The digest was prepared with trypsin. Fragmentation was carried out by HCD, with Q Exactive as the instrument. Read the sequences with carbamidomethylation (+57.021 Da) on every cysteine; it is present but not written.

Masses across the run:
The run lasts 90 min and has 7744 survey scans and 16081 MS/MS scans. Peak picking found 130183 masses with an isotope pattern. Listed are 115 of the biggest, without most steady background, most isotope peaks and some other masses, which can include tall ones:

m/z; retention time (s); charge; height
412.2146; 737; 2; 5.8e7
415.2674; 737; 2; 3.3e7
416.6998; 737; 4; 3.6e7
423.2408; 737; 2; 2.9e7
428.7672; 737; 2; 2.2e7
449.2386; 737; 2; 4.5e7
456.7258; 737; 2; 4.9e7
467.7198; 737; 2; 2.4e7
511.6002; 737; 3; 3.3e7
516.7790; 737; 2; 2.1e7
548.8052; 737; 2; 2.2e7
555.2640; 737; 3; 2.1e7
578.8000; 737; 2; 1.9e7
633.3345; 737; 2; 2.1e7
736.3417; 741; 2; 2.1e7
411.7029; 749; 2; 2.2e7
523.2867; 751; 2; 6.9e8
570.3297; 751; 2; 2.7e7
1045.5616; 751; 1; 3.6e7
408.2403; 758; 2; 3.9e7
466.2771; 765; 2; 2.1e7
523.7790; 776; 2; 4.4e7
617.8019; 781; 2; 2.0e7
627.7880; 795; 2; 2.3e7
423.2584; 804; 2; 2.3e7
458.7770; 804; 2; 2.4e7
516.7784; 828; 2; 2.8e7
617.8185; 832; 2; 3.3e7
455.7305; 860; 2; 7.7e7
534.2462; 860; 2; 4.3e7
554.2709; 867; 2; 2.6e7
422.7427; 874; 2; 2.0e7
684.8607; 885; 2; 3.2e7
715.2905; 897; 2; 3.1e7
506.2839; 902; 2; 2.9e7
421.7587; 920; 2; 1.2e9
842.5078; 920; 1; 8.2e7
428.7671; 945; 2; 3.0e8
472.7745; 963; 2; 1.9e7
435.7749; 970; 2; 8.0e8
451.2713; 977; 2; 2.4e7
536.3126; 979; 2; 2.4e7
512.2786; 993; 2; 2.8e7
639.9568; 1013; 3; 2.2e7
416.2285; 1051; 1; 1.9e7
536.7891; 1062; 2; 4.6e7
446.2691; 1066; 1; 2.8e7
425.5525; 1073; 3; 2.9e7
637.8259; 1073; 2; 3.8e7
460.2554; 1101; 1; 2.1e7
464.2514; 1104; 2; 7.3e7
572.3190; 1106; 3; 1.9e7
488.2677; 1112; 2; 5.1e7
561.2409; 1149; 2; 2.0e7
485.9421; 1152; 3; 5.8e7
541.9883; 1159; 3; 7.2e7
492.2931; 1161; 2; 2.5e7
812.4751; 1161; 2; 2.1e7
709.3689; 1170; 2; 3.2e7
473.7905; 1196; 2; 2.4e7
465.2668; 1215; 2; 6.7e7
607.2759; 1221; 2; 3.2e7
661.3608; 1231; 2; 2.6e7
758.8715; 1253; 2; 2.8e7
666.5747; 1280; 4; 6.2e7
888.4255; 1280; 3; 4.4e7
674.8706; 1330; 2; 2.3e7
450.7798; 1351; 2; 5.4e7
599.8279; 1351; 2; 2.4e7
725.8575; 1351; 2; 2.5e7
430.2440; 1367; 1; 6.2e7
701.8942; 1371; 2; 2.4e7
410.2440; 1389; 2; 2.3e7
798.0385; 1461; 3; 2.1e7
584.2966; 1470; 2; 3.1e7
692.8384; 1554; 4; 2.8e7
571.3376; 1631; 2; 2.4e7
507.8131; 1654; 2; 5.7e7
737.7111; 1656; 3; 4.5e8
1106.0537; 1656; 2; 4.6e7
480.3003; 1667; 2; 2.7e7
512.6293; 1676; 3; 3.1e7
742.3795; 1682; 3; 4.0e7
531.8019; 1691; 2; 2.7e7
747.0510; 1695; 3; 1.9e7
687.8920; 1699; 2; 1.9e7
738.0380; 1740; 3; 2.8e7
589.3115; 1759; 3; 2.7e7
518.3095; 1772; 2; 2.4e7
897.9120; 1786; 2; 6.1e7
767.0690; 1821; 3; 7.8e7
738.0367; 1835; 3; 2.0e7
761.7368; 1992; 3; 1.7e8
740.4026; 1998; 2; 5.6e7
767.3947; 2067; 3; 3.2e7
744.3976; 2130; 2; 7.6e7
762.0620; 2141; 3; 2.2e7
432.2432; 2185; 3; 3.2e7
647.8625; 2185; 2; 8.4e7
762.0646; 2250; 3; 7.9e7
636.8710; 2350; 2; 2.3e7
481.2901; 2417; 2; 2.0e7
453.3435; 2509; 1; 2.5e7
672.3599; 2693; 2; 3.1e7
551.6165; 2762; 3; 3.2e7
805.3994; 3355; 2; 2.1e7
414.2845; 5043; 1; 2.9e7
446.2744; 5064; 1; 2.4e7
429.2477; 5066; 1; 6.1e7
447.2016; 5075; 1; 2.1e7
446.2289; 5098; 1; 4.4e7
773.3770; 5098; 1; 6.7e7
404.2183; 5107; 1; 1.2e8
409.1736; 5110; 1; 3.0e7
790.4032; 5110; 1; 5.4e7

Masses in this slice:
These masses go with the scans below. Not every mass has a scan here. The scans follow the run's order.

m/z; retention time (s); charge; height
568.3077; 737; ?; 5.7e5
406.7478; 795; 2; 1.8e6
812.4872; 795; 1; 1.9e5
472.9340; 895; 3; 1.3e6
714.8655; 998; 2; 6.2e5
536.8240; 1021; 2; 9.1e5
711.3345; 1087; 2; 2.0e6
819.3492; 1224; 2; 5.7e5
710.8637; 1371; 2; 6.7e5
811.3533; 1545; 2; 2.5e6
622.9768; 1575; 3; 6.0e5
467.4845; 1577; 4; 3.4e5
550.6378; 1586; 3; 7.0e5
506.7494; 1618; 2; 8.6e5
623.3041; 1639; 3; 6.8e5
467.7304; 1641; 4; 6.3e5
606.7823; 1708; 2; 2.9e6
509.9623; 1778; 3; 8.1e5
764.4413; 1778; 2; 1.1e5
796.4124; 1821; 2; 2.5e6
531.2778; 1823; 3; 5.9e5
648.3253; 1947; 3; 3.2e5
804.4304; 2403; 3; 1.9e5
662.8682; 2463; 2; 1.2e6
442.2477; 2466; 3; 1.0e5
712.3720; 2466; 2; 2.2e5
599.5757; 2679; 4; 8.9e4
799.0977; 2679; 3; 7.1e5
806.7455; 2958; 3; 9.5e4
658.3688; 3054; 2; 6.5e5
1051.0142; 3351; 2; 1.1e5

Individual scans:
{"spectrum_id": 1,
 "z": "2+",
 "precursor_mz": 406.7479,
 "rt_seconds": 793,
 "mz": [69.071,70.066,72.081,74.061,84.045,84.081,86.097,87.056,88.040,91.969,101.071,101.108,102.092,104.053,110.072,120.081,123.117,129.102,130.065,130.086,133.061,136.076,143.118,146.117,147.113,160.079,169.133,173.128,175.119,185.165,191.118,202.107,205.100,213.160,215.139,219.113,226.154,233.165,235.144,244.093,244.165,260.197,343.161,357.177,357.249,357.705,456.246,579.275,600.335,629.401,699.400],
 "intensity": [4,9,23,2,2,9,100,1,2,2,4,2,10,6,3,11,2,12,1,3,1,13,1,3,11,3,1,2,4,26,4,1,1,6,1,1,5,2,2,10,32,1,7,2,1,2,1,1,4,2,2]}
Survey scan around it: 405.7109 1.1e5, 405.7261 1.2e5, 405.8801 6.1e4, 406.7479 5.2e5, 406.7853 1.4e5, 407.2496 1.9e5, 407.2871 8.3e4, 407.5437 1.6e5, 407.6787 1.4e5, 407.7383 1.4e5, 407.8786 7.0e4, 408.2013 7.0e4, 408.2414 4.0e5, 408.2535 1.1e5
What each peak is: 147.113 y1 +K, 244.165 y2 +P, 357.249 y3 +I, 600.335 y5 +DQ, 699.400 y6 +V, 213.160 b2 +IV, 456.246 b4 +DQ, 129.102 y1-18, 130.086 y1-17, 226.154 y2-18, 185.165 a2, 244.093 internal DQ, 343.161 internal VDQ, 357.177 internal DQI, 70.066 imm. P, 72.081 imm. V, 84.045 imm. Q-17, 84.081 imm. K-17, 86.097 imm. L/I, 88.040 imm. D, 101.071 imm. Q, 101.108 imm. K
Peptide call: IVDQIPK
Conf.: 0.95

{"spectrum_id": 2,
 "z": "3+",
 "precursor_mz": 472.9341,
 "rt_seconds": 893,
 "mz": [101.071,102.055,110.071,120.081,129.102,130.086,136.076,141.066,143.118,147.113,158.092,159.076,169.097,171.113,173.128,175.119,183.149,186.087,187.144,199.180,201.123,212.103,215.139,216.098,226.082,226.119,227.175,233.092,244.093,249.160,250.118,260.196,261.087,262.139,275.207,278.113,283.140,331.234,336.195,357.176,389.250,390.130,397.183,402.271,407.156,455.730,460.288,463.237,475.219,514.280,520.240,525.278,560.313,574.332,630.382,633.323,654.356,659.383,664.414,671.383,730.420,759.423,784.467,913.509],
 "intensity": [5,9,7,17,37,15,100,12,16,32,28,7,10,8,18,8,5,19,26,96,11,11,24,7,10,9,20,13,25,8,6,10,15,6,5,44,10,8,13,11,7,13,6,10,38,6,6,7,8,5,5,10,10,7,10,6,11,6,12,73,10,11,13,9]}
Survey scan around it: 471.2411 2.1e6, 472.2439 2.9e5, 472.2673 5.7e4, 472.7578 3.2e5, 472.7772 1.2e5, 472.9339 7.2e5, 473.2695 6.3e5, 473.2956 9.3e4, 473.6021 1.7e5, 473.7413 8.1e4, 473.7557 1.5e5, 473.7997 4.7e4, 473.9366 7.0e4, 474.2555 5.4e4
What each peak is: no assignments
Peptide call: none found

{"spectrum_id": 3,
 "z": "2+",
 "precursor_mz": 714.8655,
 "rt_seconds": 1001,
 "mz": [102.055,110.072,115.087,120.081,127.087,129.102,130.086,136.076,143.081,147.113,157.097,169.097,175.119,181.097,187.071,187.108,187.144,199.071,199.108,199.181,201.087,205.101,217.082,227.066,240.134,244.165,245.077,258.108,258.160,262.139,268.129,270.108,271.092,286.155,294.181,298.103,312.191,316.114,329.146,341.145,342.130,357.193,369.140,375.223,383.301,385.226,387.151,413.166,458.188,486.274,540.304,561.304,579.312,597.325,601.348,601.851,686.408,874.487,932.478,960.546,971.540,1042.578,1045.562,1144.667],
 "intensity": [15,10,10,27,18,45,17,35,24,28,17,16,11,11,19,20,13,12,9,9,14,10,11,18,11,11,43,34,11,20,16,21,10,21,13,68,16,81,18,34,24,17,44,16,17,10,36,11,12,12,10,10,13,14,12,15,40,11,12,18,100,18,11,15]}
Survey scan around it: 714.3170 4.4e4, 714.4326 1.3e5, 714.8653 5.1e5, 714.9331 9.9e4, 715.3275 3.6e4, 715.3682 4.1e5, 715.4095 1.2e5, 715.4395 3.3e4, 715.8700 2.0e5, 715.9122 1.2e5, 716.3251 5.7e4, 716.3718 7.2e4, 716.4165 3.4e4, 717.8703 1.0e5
What each peak is: 147.113 y1 +K, 262.139 y2 +D, 375.223 y3 +I, 686.408 y6 +PTI, 874.487 y8 +ST, 971.540 y9 +P, 486.274 y9^2, 1042.578 y10 +A, 245.077 b2 +ED, 316.114 b3 +A, 387.151 b4 +A, 458.188 b5 +A, 129.102 y1-18, 130.086 y1-17, 385.226 y7-18^2, 227.066 b2-18, 298.103 b3-18, 369.140 b4-18, 102.055 a1, 217.082 a2, 115.087 internal AA-28, 143.081 internal AA, 169.097 internal AP, 181.097 internal TP-18, 187.071 internal DA, 199.108 internal TP, 240.134 internal AAP, 258.108 internal DAA, 294.181 internal PTI-18, 312.191 internal PTI, 329.146 internal DAAA, 540.304 internal PTIID, 597.325 internal PSTPTI
Peptide call: EDAAAPSTPTIIDK
Conf.: 0.99

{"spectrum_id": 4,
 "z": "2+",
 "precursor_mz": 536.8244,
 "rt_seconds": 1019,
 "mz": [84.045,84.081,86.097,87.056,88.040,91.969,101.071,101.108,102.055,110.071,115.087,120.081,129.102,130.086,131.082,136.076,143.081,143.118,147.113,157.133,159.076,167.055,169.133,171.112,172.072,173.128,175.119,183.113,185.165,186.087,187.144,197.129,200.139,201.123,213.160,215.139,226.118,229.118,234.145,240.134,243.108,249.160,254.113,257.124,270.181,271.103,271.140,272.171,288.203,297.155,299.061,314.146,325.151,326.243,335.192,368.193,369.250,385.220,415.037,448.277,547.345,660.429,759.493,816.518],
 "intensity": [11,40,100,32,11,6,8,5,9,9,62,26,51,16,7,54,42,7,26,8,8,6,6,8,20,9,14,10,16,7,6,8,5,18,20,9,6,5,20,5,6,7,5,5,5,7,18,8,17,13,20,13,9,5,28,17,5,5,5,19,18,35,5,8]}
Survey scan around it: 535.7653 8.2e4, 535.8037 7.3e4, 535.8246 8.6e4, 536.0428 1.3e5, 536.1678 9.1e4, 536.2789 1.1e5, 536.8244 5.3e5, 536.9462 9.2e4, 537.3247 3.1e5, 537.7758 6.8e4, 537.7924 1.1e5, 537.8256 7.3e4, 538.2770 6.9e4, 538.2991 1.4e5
What each peak is: 147.113 y1 +K, 234.145 y2 +S, 335.192 y3 +T, 448.277 y4 +I, 547.345 y5 +V, 660.429 y6 +I, 759.493 y7 +V, 816.518 y8 +G, 143.081 b2 +AA, 257.124 b3 +N, 314.146 b4 +G, 129.102 y1-18, 130.086 y1-17, 115.087 a2, 243.108 internal ANG, 270.181 internal GVI, 271.140 internal NGV, 326.243 internal IVI, 369.250 internal GVIV, 84.081 imm. K-17, 86.097 imm. L/I, 87.056 imm. N, 101.108 imm. K
Peptide call: AANGVIVITSK
Conf.: 0.99

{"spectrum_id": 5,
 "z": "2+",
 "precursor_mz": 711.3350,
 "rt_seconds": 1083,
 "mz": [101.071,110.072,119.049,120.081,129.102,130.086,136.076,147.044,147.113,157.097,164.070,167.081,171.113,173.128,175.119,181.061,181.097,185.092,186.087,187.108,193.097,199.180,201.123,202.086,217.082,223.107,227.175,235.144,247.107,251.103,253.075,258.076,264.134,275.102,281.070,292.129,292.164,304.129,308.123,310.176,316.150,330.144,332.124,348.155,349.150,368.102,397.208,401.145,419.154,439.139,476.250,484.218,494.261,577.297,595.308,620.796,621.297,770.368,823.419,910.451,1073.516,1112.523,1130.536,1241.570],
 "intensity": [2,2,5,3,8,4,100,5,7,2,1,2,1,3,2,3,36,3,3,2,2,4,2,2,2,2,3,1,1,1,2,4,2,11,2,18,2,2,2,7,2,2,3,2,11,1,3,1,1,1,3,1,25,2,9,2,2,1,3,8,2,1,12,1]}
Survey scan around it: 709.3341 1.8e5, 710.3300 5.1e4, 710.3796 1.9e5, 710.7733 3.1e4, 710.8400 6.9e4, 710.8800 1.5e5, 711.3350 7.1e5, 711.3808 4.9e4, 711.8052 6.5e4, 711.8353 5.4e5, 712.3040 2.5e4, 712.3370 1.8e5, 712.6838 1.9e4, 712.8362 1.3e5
What each peak is: 147.113 y1 +K, 310.176 y2 +Y, 397.208 y3 +S, 494.261 y4 +P, 595.308 y5 +T, 823.419 y7 +LD, 910.451 y8 +S, 1073.516 y9 +Y, 1130.536 y10 +G, 292.129 b2 +YQ, 349.150 b3 +G, 129.102 y1-18, 130.086 y1-17, 292.164 y2-18, 476.250 y4-18, 577.297 y5-18, 1112.523 y10-18, 1241.570 y11-17, 620.796 y11-18^2, 275.102 b2-17, 332.124 b3-17, 264.134 a2, 157.097 internal PS-28, 167.081 internal PS-18, 173.128 internal SL-28, 185.092 internal PS, 186.087 internal QG, 201.123 internal SL, 217.082 internal DT, 223.107 internal YS-28, 251.103 internal YS, 308.123 internal GYS, 316.150 internal SLD, 330.144 internal PSY-18, 348.155 internal PSY, 101.071 imm. Q, 136.076 imm. Y, 621.297 y11-18^2+i
Peptide call: YQGYSLDTPSYK
Conf.: 0.99

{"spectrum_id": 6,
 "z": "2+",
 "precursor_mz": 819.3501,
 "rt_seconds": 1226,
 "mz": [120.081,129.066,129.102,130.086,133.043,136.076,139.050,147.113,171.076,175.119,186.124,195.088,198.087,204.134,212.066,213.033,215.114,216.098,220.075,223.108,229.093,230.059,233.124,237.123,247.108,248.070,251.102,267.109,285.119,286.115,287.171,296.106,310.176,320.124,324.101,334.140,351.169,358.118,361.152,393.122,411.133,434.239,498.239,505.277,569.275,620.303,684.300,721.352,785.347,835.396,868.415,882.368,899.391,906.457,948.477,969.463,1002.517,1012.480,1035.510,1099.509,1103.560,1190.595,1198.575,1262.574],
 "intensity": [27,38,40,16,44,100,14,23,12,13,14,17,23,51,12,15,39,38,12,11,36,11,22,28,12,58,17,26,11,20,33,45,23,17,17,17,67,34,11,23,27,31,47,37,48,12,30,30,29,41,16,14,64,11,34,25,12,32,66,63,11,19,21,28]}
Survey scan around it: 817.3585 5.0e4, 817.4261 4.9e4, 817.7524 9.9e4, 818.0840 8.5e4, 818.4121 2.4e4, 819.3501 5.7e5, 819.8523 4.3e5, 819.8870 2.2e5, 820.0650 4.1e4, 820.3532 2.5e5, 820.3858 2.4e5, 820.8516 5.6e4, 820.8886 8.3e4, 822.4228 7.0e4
What each peak is: 147.113 y1 +K, 204.134 y2 +G, 351.169 y3 +M[Oxidation], 498.239 y4 +F, 569.275 y5 +A, 684.300 y6 +D, 785.347 y7 +T, 899.391 y8 +N, 1012.480 y9 +L, 1099.509 y10 +S, 1262.574 y11 +Y, 129.066 b2 +GA, 216.098 b3 +S, 129.102 y1-18, 130.086 y1-17, 186.124 y2-18, 287.171 y3-64, 334.140 y3-17, 434.239 y4-64, 505.277 y5-64, 620.303 y6-64, 721.352 y7-64, 835.396 y8-64, 882.368 y8-17, 948.477 y9-64, 1035.510 y10-64, 1198.575 y11-64, 198.087 b3-18, 358.118 b4-18, 220.075 internal SC-28, 223.108 internal YS-28, 230.059 internal SC-18, 248.070 internal SC, 251.102 internal YS, 296.106 internal CY-28, 324.101 internal CY, 393.122 internal SCY-18, 411.133 internal SCY, 120.081 imm. F, 133.043 imm. C(cam), 136.076 imm. Y
Peptide call: GASCYSLNTDAFM[Oxidation]GK
Conf.: 0.99

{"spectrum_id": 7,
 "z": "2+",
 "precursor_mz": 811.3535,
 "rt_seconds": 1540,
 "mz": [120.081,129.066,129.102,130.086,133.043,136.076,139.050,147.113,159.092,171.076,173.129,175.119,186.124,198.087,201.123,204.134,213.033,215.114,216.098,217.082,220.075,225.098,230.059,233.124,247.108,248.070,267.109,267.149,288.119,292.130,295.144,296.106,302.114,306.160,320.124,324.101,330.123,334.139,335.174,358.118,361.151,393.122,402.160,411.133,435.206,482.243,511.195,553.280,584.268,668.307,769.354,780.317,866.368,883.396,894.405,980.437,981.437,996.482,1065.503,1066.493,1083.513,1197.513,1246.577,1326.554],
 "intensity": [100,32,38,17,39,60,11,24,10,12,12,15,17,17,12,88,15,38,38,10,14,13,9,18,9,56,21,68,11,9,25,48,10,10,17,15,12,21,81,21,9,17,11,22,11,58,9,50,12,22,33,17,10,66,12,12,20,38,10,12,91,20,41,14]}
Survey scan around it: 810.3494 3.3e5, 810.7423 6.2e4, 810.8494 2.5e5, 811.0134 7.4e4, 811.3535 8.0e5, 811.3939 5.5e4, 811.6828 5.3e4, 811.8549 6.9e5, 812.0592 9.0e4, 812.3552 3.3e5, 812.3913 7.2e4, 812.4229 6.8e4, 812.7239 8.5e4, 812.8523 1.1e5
Relative to scan 6, the neutral mass is about 15.99 Da lighter. The peaks in common include that scan's b2, b3, y1 and y2. Moved by the same mass: that scan's y3 to 335.174, y4 to 482.243, y5 to 553.280, y6 to 668.307, y7 to 769.354.
What each peak is: 147.113 y1 +K, 204.134 y2 +G, 335.174 y3 +M, 482.243 y4 +F, 553.280 y5 +A, 668.307 y6 +D, 769.354 y7 +T, 883.396 y8 +N, 996.482 y9 +L, 1083.513 y10 +S, 1246.577 y11 +Y, 129.066 b2 +GA, 216.098 b3 +S, 129.102 y1-18, 130.086 y1-17, 186.124 y2-18, 866.368 y8-17, 1065.503 y10-18, 1066.493 y10-17, 198.087 b3-18, 358.118 b4-18, 173.129 internal SL-28, 201.123 internal SL, 217.082 internal TD, 220.075 internal SC-28, 230.059 internal SC-18, 248.070 internal SC, 288.119 internal TDA, 296.106 internal CY-28, 324.101 internal CY, 334.139 internal DAF, 393.122 internal SCY-18, 402.160 internal NTDA, 411.133 internal SCY, 120.081 imm. F, 133.043 imm. C(cam), 136.076 imm. Y
Peptide call: GASCYSLNTDAFMGK
Conf.: 0.99

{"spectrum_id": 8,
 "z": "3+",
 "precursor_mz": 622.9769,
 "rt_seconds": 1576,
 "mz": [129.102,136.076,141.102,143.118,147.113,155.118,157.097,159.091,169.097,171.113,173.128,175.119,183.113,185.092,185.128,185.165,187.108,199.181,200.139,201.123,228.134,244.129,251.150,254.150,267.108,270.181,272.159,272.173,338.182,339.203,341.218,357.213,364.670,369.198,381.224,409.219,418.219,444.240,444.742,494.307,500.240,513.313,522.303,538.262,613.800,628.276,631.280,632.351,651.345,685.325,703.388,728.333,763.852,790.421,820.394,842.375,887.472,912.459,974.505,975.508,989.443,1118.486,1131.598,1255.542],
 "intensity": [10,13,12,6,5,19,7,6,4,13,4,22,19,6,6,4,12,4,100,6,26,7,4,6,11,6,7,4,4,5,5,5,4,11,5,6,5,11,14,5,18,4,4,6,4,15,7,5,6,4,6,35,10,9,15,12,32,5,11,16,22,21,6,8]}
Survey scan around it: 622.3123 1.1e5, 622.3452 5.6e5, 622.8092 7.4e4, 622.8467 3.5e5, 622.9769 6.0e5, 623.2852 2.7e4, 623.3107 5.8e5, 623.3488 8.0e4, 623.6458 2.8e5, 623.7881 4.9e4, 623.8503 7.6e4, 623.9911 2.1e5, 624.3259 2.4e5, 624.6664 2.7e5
What each peak is: 175.119 y1 +R, 369.198 y3 +GH, 500.240 y4 +M, 631.280 y5 +M, 728.333 y6 +P, 364.670 y6^2, 842.375 y7 +N, 989.443 y8 +F, 1118.486 y9 +E, 1255.542 y10 +H, 628.276 y10^2, 763.852 y13^2 +ASL, 820.394 y14^2 +I, 228.134 b2 +NI, 341.218 b3 +I, 200.139 a2, 173.128 internal SL-28, 183.113 internal SL-18, 185.128 internal IA, 201.123 internal SL, 251.150 internal LH, 254.150 internal IAS-18, 267.108 internal HE, 272.159 internal IAS, 338.182 internal SLH, 409.219 internal ASLH
Peptide call: NIIASLHEFNPMMGHR
Conf.: 0.99

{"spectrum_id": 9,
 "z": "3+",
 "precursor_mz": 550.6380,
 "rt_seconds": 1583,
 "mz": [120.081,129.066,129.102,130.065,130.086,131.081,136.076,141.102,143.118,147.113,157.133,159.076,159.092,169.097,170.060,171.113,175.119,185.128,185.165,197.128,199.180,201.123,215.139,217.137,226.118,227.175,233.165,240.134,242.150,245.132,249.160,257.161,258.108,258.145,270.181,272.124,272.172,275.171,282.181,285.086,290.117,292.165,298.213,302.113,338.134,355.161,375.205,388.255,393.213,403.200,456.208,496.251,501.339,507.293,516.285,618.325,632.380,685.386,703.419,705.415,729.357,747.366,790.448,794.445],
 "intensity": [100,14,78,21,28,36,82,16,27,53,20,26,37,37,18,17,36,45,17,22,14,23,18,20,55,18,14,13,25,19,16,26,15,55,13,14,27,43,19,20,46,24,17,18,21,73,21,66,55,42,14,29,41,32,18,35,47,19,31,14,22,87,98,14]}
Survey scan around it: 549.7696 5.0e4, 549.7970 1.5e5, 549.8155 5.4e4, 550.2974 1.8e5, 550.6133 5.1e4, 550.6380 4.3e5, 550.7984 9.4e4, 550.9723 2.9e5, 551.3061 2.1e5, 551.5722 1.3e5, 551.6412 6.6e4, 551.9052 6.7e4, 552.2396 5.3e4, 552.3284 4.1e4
What each peak is: 147.113 y1 +K, 275.171 y2 +Q, 388.255 y3 +L, 501.339 y4 +I, 632.380 y5 +M, 703.419 y6 +A, 790.448 y7 +S, 292.165 b2 +KY, 393.213 b3 +T, 618.325 b5 +PQ, 747.366 b6 +E, 129.102 y1-18, 130.086 y1-17, 257.161 y2-18, 258.145 y2-17, 375.205 b3-18, 729.357 b6-18, 290.117 internal SAM, 355.161 internal PQE, 403.200 internal ISAM, 456.208 internal TPQE, 136.076 imm. Y
Peptide call: KYTPQEISAMILQK
Conf.: 0.99

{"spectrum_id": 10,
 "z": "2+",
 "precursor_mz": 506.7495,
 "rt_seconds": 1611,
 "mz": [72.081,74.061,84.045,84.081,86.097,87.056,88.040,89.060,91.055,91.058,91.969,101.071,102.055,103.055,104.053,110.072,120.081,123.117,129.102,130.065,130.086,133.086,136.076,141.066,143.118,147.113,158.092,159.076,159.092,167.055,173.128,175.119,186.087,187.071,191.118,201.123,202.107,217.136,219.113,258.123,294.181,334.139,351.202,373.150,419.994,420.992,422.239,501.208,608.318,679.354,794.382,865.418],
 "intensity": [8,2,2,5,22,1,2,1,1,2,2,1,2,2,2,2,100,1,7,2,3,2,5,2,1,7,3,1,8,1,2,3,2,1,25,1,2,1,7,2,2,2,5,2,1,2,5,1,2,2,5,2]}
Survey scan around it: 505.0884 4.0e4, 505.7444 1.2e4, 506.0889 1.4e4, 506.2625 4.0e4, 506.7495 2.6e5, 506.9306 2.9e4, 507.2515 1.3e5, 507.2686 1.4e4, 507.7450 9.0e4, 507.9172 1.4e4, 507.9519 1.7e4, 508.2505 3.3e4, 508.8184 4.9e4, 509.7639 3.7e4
What each peak is: 147.113 y1 +K, 294.181 y2 +F, 351.202 y3 +G, 422.239 y4 +A, 608.318 y5 +W, 679.354 y6 +A, 794.382 y7 +D, 865.418 y8 +A, 219.113 b2 +FA, 334.139 b3 +D, 129.102 y1-18, 130.086 y1-17, 191.118 a2, 159.076 internal AD-28, 187.071 internal AD, 258.123 internal AW, 373.150 internal DAW, 84.081 imm. K-17, 88.040 imm. D, 120.081 imm. F, 159.092 imm. W
Peptide call: FADAWAGFK
Conf.: 0.99

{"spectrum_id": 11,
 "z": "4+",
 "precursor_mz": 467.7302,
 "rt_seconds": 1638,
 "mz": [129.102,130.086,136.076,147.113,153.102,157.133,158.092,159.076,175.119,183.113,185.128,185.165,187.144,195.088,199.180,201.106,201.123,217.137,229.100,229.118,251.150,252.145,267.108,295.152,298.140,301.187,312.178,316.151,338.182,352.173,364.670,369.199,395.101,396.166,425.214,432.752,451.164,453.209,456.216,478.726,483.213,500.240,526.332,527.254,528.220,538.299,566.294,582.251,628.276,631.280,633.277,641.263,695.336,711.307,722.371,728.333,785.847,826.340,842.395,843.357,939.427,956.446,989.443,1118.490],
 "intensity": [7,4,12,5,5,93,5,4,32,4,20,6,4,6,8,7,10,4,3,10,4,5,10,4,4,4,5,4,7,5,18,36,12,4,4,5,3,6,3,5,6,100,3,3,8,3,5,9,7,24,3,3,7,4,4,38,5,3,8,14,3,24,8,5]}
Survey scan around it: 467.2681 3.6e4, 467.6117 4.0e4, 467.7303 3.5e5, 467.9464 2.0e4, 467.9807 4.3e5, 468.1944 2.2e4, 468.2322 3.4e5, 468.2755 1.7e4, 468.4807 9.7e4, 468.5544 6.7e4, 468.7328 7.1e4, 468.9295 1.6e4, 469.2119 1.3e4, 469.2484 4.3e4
Against scan 8, this peptide measures about 0.98 Da heavier. Recurring here: that scan's y3, y4, y5, y6, y6^2, y8, y9 and y10^2. Moved by the same mass: scan 8's b2 to 229.118.
What each peak is: 175.119 y1 +R, 312.178 y2 +H, 369.199 y3 +G, 500.240 y4 +M, 631.280 y5 +M, 728.333 y6 +P, 364.670 y6^2, 989.443 y8 +FN, 1118.490 y9 +E, 628.276 y10^2 +H, 229.118 b2 +N[Deamidated]I, 158.092 y1-17, 295.152 y2-17, 352.173 y3-17, 483.213 y4-17, 711.307 y6-17, 201.123 a2, 157.133 internal IA-28, 159.076 internal AS, 185.128 internal IA, 195.088 internal GH, 201.106 internal PM-28, 229.100 internal PM, 251.150 internal LH, 267.108 internal HE, 338.182 internal SLH, 528.220 internal HEFN
Peptide call: N[Deamidated]IIASLHEFNPMMGHR
Conf.: 0.98

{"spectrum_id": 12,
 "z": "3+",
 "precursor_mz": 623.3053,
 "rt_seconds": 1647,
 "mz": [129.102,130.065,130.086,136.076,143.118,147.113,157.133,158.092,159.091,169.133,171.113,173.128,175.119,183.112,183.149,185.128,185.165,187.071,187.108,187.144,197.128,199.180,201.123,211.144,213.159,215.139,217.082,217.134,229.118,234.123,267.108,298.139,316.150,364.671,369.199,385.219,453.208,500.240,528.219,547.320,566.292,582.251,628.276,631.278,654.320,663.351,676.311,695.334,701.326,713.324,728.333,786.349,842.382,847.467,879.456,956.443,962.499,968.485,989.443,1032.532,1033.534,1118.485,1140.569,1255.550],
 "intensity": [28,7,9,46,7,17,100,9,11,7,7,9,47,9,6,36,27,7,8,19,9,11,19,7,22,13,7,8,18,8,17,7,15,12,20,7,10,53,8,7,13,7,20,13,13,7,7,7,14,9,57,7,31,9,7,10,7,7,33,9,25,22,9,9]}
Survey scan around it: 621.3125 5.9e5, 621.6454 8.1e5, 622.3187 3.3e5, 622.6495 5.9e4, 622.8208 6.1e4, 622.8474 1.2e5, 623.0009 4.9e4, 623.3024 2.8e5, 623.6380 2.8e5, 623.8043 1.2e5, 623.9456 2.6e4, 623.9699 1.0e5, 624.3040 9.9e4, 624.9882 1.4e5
Same neutral mass as scan 11, at another charge and at about the same time. Shared peaks include scan 11's y3, y4, y5, y6, y6^2, y8, y9 and y10^2.
What each peak is: 175.119 y1 +R, 369.199 y3 +GH, 500.240 y4 +M, 631.278 y5 +M, 728.333 y6 +P, 364.671 y6^2, 842.382 y7 +N, 989.443 y8 +F, 1118.485 y9 +E, 1255.550 y10 +H, 628.276 y10^2, 229.118 b2 +N[Deamidated]I, 879.456 b8, 1140.569 b10 +FN, 158.092 y1-17, 201.123 a2, 528.219 internal HEFN
Peptide call: N[Deamidated]IIASLHEFNPMMGHR
Conf.: 0.98

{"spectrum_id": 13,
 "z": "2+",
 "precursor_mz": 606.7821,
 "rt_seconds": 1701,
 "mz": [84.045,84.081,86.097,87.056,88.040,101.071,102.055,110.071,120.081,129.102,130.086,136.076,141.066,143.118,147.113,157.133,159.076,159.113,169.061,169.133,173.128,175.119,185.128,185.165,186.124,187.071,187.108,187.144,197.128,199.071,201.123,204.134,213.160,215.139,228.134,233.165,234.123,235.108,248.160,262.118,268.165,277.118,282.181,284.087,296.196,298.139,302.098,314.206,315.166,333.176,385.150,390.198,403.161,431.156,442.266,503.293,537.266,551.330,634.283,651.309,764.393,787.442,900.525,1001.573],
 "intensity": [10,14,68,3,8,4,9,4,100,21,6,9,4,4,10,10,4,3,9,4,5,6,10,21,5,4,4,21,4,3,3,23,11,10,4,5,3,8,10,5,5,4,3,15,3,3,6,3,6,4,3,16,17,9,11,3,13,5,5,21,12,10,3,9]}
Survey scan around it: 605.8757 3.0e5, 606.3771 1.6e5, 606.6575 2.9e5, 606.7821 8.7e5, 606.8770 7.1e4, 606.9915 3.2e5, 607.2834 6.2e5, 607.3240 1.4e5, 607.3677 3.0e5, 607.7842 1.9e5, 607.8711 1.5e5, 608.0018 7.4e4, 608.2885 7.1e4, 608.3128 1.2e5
What each peak is: 147.113 y1 +K, 204.134 y2 +G, 333.176 y3 +E, 390.198 y4 +G, 537.266 y5 +F, 651.309 y6 +N, 764.393 y7 +L, 187.071 b2 +EG, 302.098 b3 +D, 129.102 y1-18, 130.086 y1-17, 186.124 y2-18, 187.108 y2-17, 315.166 y3-18, 634.283 y6-17, 169.061 b2-18, 284.087 b3-18, 431.156 b4-18, 102.055 a1, 159.076 a2, 228.134 internal LN, 234.123 internal NF-28, 262.118 internal NF, 84.045 imm. E-18, 84.081 imm. K-17, 86.097 imm. L/I, 87.056 imm. N, 88.040 imm. D, 120.081 imm. F
Peptide call: EGDFLNFGEGK
Conf.: 0.99

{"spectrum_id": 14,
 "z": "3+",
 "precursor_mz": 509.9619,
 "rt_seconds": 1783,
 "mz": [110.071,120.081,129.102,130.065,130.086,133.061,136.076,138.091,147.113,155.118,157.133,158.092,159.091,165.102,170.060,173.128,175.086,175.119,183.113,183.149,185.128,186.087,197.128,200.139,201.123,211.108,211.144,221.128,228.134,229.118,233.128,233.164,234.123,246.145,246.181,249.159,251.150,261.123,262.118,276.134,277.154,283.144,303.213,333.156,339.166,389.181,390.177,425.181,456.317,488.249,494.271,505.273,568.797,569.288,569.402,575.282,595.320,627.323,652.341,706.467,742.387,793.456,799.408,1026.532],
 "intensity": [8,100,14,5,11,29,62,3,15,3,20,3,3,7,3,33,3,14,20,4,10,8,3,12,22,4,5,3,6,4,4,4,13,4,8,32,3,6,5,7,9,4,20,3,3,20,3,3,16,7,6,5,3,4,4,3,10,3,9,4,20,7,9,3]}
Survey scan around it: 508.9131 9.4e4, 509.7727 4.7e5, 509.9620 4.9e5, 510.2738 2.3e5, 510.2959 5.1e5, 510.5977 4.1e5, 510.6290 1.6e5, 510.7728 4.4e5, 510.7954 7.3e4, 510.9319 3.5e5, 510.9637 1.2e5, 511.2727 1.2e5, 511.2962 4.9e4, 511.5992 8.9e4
What each peak is: 147.113 y1 +K, 246.181 y2 +V, 456.317 y4 +PI, 569.402 y5 +L, 706.467 y6 +H, 185.128 b2 +LA, 129.102 y1-18, 130.086 y1-17, 157.133 a2, 333.156 internal ANF, 425.181 internal NFY, 110.071 imm. H, 120.081 imm. F, 136.076 imm. Y
Peptide call: LANFYNVHLPIVK
Conf.: 0.99
Likely co-fragmented peptide: EVFQNLFFSDKR, charge 3, m/z 510.60; its peaks: 175.119 y1, 229.118 b2, 303.213 y2, 505.273 y4, 652.341 y5, 799.408 y6, 1026.532 y8

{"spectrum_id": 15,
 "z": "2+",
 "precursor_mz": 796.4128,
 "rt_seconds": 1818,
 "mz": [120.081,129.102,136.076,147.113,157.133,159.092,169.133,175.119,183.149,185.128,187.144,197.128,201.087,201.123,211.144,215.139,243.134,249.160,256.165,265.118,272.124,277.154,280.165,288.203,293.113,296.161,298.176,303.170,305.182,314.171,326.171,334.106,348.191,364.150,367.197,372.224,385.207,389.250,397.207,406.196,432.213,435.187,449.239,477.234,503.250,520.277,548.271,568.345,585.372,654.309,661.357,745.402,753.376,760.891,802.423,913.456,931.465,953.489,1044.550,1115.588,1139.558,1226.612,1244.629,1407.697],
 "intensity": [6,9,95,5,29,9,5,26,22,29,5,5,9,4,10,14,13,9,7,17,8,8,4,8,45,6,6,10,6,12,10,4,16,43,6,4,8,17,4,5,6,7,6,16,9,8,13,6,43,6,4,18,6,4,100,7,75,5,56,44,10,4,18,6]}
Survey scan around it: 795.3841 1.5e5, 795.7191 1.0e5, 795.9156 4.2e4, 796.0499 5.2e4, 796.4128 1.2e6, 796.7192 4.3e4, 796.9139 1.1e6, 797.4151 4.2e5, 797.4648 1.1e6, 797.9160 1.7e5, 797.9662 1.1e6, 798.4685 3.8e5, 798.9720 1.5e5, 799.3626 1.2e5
What each peak is: 147.113 y1 +K, 406.196 y4 +DGS, 477.234 y5 +A, 753.376 y7 +IY, 953.489 y9 +SI, 1139.558 y11 +DA, 243.134 b2 +LE, 1115.588 b10, 129.102 y1-18, 215.139 a2, 326.171 internal PID, 348.191 internal IYA, 397.207 internal PIDA, 136.076 imm. Y
Peptide call: LEPIDASIIYADGSK
Conf.: 0.99

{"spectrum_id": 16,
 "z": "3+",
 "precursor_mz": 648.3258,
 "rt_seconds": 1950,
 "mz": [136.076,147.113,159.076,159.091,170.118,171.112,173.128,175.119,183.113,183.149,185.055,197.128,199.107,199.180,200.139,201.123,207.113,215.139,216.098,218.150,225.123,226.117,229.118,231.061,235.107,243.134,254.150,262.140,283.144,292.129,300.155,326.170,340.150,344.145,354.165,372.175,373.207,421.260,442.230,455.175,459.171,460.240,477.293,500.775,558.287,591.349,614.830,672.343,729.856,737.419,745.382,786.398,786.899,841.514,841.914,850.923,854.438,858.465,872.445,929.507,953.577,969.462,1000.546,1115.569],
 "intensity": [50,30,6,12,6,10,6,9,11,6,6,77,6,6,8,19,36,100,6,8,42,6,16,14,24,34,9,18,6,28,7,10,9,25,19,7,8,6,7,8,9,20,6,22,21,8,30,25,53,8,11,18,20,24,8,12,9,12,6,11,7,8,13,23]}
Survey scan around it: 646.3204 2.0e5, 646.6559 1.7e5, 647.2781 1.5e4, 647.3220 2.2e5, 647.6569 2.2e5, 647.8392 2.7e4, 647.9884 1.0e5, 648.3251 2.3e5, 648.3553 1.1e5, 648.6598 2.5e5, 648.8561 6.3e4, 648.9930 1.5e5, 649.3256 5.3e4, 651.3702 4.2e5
What each peak is: 147.113 y1 +K, 262.140 y2 +D, 460.240 y4 +PT, 745.382 y6 +RE, 858.465 y7 +L, 929.507 y8 +A, 1000.546 y9 +A, 500.775 y9^2, 1115.569 y10 +D, 558.287 y10^2, 614.830 y11^2 +I, 672.343 y12^2 +D, 729.856 y13^2 +D, 786.398 y14^2 +I, 850.923 y15^2 +E, 243.134 b2 +EL, 372.175 b3 +E, 442.230 y4-18, 841.914 y15-18^2, 225.123 b2-18, 354.165 b3-18, 215.139 a2, 171.112 internal PT-28, 199.107 internal PT, 201.123 internal ID-28, 229.118 internal ID, 231.061 internal DD, 300.155 internal IDA, 344.145 internal IDD, 459.171 internal DDID, 786.899 y14^2+i
Peptide call: ELEIDDIDAALREPTDK
Conf.: 0.99

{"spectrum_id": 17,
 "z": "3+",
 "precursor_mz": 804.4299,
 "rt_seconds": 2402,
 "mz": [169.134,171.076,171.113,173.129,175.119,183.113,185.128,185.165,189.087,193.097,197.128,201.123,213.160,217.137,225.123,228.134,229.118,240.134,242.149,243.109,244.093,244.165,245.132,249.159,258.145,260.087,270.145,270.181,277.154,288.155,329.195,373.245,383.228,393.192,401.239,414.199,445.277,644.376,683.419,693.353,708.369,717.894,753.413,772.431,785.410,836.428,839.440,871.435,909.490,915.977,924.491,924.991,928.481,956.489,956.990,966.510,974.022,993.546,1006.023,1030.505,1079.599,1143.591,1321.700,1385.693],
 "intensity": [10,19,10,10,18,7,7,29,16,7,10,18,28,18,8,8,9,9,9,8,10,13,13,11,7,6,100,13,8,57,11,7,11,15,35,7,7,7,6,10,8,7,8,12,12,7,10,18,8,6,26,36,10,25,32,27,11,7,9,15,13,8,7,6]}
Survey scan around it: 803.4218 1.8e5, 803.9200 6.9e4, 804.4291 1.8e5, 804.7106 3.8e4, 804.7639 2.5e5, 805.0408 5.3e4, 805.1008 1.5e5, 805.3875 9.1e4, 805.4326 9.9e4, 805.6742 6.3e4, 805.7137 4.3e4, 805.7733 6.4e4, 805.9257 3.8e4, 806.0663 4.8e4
What each peak is: 175.119 y1 +R, 393.192 y3 +AM[Oxidation], 708.369 y6 +TTI, 836.428 y7 +Q, 1030.505 y9 +GH, 1143.591 y10 +L, 1385.693 y12 +NQ, 693.353 y12^2, 785.410 y14^2 +AL, 871.435 y16^2 +GD, 956.489 y18^2 +GL, 1006.023 y19^2 +V, 189.087 b2 +ST, 288.155 b3 +V, 401.239 b4 +L, 329.195 y3-64, 644.376 y6-64, 772.431 y7-64, 909.490 y8-64, 966.510 y9-64, 1079.599 y10-64, 1321.700 y12-64, 753.413 y14-64^2, 839.440 y16-64^2, 924.491 y18-64^2, 974.022 y19-64^2, 171.076 b2-18, 270.145 b3-18, 383.228 b4-18, 373.245 a4, 171.113 internal GL, 173.129 internal TV-28, 183.113 internal TV-18, 185.128 internal AL, 185.165 internal VL-28, 201.123 internal TV, 213.160 internal VL, 228.134 internal LN, 242.149 internal QL, 243.109 internal NQ, 244.093 internal GDA, 270.181 internal LVG, 414.199 internal DALN, 924.991 y18-64^2+i, 956.990 y18^2+i
Peptide call: STVLVGLGDALNQLGHQTTIAM[Oxidation]R
Conf.: 0.99

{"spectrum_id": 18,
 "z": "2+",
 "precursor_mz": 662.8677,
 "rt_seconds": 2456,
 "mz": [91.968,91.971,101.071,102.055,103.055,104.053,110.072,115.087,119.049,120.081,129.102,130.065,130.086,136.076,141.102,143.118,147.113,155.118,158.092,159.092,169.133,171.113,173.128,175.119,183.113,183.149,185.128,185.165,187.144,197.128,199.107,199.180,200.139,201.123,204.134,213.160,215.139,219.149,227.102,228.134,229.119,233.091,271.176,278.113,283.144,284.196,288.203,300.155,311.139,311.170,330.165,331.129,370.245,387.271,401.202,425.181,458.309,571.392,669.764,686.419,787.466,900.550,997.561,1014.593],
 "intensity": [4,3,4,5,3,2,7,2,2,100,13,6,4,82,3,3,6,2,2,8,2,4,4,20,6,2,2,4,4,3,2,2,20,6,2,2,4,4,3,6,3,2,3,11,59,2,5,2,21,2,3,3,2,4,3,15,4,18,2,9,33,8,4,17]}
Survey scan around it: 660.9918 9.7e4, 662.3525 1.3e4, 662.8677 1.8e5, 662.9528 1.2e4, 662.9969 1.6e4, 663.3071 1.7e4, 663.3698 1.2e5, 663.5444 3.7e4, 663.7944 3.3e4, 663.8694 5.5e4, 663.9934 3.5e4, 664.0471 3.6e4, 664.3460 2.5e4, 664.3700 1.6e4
What each peak is: 175.119 y1 +R, 288.203 y2 +I, 387.271 y3 +V, 458.309 y4 +A, 571.392 y5 +L, 686.419 y6 +D, 787.466 y7 +T, 900.550 y8 +I, 1014.593 y9 +N, 311.139 b2 +FY, 425.181 b3 +N, 158.092 y1-17, 271.176 y2-17, 370.245 y3-17, 997.561 y9-17, 283.144 a2, 143.118 internal AV-28, 171.113 internal AV, 185.128 internal LA, 185.165 internal VI-28, 187.144 internal IT-28, 197.128 internal IT-18, 200.139 internal NI-28, 201.123 internal DL-28, 213.160 internal VI, 215.139 internal IT, 228.134 internal NI, 229.119 internal DL, 278.113 internal YN, 284.196 internal LAV, 300.155 internal DLA, 330.165 internal ITD, 401.202 internal TDLA, 120.081 imm. F, 136.076 imm. Y
Peptide call: FYNITDLAVIR
Conf.: 0.99

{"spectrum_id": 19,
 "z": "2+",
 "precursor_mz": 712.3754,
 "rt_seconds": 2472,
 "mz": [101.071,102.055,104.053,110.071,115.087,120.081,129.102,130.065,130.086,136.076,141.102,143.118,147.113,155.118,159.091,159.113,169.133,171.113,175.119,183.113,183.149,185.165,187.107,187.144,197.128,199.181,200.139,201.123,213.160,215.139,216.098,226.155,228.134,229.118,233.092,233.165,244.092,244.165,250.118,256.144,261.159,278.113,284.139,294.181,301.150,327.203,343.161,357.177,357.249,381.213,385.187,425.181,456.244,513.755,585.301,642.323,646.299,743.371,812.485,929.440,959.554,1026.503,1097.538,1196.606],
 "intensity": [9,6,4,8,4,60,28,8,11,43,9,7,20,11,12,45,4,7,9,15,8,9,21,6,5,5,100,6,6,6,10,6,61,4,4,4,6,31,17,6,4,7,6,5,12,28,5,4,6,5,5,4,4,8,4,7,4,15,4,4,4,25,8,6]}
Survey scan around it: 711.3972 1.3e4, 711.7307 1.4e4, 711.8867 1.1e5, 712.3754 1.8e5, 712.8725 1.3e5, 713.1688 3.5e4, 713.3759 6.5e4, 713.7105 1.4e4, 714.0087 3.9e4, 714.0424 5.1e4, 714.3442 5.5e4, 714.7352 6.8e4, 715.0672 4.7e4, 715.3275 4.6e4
What each peak is: 147.113 y1 +K, 294.181 y2 +F, 381.213 y3 +S, 585.301 y5 +GF, 642.323 y6 +G, 743.371 y7 +T, 1026.503 y9 +PW, 513.755 y9^2, 1097.538 y10 +A, 1196.606 y11 +V, 228.134 b2 +NI, 327.203 b3 +V, 129.102 y1-18, 130.086 y1-17, 200.139 a2, 143.118 internal VA-28, 171.113 internal VA, 185.165 internal IV-28, 213.160 internal IV, 216.098 internal TGG, 256.144 internal PW-28, 284.139 internal PW, 385.187 internal PWT, 646.299 internal PWTGGF, 120.081 imm. F, 159.091 imm. W
Peptide call: NIVAPWTGGFSFK
Conf.: 0.99

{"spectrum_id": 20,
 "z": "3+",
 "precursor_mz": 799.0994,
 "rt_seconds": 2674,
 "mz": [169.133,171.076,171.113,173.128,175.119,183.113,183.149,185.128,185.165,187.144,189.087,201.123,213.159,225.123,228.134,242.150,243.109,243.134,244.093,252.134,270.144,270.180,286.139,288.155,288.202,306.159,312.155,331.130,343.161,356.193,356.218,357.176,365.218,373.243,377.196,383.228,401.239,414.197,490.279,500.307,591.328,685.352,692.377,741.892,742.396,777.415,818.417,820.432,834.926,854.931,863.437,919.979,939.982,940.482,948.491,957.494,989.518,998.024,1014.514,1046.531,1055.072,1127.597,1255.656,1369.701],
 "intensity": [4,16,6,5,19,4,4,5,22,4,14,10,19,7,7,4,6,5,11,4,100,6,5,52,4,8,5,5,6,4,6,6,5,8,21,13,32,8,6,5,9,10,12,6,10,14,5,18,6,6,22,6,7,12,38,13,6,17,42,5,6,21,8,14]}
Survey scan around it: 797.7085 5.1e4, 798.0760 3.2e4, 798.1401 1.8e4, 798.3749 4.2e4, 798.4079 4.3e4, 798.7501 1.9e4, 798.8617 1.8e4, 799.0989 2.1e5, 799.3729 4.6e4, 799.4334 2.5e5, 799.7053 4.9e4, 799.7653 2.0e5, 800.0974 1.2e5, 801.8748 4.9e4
Compared with scan 17, the neutral mass is about 15.99 Da lighter. Shared peaks include scan 17's b2, b3, b4 and y1. Moved by the same mass: scan 17's y3 to 377.196, y6 to 692.377, y7 to 820.432, y9 to 1014.514, y10 to 1127.597.
What each peak is: 175.119 y1 +R, 306.159 y2 +M, 377.196 y3 +A, 490.279 y4 +I, 591.328 y5 +T, 692.377 y6 +T, 820.432 y7 +Q, 957.494 y8 +H, 1014.514 y9 +G, 1127.597 y10 +L, 1255.656 y11 +Q, 1369.701 y12 +N, 685.352 y12^2, 741.892 y13^2 +L, 777.415 y14^2 +A, 834.926 y15^2 +D, 863.437 y16^2 +G, 919.979 y17^2 +L, 948.491 y18^2 +G, 998.024 y19^2 +V, 189.087 b2 +ST, 288.155 b3 +V, 401.239 b4 +L, 500.307 b5 +V, 854.931 y16-17^2, 939.982 y18-17^2, 989.518 y19-17^2, 171.076 b2-18, 270.144 b3-18, 383.228 b4-18, 373.243 a4, 171.113 internal GL, 173.128 internal TV-28, 183.113 internal TV-18, 185.128 internal AL, 185.165 internal VL-28, 201.123 internal TV, 213.159 internal VL, 228.134 internal LN, 242.150 internal QL, 243.109 internal NQ, 244.093 internal GDA, 270.180 internal LVG, 286.139 internal LGD, 343.161 internal GLGD, 356.193 internal LNQ, 357.176 internal LGDA, 414.197 internal DALN, 742.396 y13^2+i, 940.482 y18-17^2+i
Peptide call: STVLVGLGDALNQLGHQTTIAMR
Conf.: 0.99

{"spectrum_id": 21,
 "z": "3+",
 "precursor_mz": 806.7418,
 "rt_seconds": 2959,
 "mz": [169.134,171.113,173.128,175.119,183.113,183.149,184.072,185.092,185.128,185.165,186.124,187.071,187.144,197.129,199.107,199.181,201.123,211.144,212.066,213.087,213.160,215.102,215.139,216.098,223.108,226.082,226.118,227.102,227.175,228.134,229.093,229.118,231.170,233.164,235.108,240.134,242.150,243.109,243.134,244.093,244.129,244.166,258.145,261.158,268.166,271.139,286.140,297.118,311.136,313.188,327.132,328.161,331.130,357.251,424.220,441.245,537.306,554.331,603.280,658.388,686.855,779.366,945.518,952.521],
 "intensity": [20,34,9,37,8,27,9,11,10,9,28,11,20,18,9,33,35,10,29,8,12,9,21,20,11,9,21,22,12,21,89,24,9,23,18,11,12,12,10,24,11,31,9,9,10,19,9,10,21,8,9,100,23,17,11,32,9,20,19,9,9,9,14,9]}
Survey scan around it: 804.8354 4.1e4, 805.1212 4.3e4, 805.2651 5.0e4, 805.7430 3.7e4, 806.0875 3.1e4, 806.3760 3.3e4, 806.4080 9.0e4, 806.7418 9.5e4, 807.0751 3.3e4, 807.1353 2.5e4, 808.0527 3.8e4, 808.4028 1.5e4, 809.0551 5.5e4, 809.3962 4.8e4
What each peak is: no assignments
Peptide call: no peptide assigned

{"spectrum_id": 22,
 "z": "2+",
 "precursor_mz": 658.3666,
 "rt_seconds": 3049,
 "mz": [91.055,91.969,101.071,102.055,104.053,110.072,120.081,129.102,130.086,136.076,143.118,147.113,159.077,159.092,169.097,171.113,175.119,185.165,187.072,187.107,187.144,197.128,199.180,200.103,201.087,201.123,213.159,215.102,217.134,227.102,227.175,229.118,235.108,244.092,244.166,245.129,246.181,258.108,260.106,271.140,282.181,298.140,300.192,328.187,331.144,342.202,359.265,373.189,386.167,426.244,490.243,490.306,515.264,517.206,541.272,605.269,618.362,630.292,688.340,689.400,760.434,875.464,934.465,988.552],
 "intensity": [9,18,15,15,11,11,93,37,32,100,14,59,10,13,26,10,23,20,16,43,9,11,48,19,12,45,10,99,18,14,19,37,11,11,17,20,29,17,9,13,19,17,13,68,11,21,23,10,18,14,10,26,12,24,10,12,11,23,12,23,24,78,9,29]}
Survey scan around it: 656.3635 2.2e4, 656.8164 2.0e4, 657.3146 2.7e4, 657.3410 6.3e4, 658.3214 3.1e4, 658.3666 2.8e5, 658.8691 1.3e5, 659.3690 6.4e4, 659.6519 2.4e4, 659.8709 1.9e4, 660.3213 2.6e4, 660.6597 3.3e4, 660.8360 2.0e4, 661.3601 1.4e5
What each peak is: 147.113 y1 +K, 246.181 y2 +V, 359.265 y3 +L, 490.306 y4 +M, 618.362 y5 +Q, 689.400 y6 +A, 760.434 y7 +A, 875.464 y8 +D, 988.552 y9 +L, 215.102 b2 +VD, 328.187 b3 +L, 129.102 y1-18, 130.086 y1-17, 187.107 a2, 300.192 a3, 258.108 internal DAA, 271.140 internal AAQ, 331.144 internal AQM, 342.202 internal DLL, 373.189 internal QML, 386.167 internal DAAQ, 101.071 imm. Q, 104.053 imm. M
Peptide call: VDLLDAAQMLVK
Conf.: 0.99

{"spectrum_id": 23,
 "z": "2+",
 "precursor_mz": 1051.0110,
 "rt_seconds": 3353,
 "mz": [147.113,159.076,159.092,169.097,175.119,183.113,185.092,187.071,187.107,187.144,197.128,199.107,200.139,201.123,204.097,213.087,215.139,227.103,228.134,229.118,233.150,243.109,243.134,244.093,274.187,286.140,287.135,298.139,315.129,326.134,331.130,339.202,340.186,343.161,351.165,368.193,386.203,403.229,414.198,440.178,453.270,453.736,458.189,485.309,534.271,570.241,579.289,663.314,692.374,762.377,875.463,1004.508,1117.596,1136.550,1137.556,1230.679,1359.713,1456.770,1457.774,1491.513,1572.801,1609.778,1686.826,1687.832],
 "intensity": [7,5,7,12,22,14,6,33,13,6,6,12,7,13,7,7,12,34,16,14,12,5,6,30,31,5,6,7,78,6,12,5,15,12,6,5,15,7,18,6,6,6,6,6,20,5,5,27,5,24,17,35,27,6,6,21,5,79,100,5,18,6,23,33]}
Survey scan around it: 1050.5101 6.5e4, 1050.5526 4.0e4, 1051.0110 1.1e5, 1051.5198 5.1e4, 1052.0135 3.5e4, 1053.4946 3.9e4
What each peak is: 175.119 y1 +R, 1004.508 y8, 1117.596 y9 +I, 1230.679 y10 +L, 1359.713 y11 +E, 1456.770 y12 +P, 1686.826 y14 +DD, 187.071 b2 +AD, 315.129 b3 +Q, 414.198 b4 +V, 159.076 a2, 287.135 a3, 386.203 a4, 340.186 internal PEL, 343.161 internal DQV, 453.270 internal PELI, 458.189 internal DQVD, 1457.774 y12+i, 1687.832 y14+i
Peptide call: ADQVDDPELIDLVEMEIR picked at isotope +1
Conf.: 0.99

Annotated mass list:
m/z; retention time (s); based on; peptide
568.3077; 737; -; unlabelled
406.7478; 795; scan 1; IVDQIPK
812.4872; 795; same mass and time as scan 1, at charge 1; IVDQIPK
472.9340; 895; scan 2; unlabelled
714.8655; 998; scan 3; EDAAAPSTPTIIDK
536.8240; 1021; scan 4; AANGVIVITSK
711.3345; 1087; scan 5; YQGYSLDTPSYK
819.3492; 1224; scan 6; GASCYSLNTDAFM[Oxidation]GK
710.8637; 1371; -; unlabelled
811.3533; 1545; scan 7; GASCYSLNTDAFMGK
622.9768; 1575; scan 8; NIIASLHEFNPMMGHR
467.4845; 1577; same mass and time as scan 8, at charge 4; NIIASLHEFNPMMGHR
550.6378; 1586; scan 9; KYTPQEISAMILQK
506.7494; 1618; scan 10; FADAWAGFK
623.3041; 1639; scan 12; N[Deamidated]IIASLHEFNPMMGHR
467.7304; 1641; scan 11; N[Deamidated]IIASLHEFNPMMGHR
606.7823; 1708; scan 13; EGDFLNFGEGK
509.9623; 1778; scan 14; LANFYNVHLPIVK
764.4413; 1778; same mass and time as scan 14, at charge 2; LANFYNVHLPIVK
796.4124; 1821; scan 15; LEPIDASIIYADGSK
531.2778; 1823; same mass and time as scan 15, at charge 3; LEPIDASIIYADGSK
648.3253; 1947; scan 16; ELEIDDIDAALREPTDK
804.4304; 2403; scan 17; STVLVGLGDALNQLGHQTTIAM[Oxidation]R
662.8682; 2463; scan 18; FYNITDLAVIR
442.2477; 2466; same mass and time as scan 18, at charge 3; FYNITDLAVIR
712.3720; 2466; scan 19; NIVAPWTGGFSFK
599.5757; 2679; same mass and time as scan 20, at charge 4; STVLVGLGDALNQLGHQTTIAMR
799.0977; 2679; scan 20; STVLVGLGDALNQLGHQTTIAMR
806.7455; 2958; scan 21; unlabelled
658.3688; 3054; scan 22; VDLLDAAQMLVK
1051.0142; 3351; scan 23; ADQVDDPELIDLVEMEIR picked at isotope +1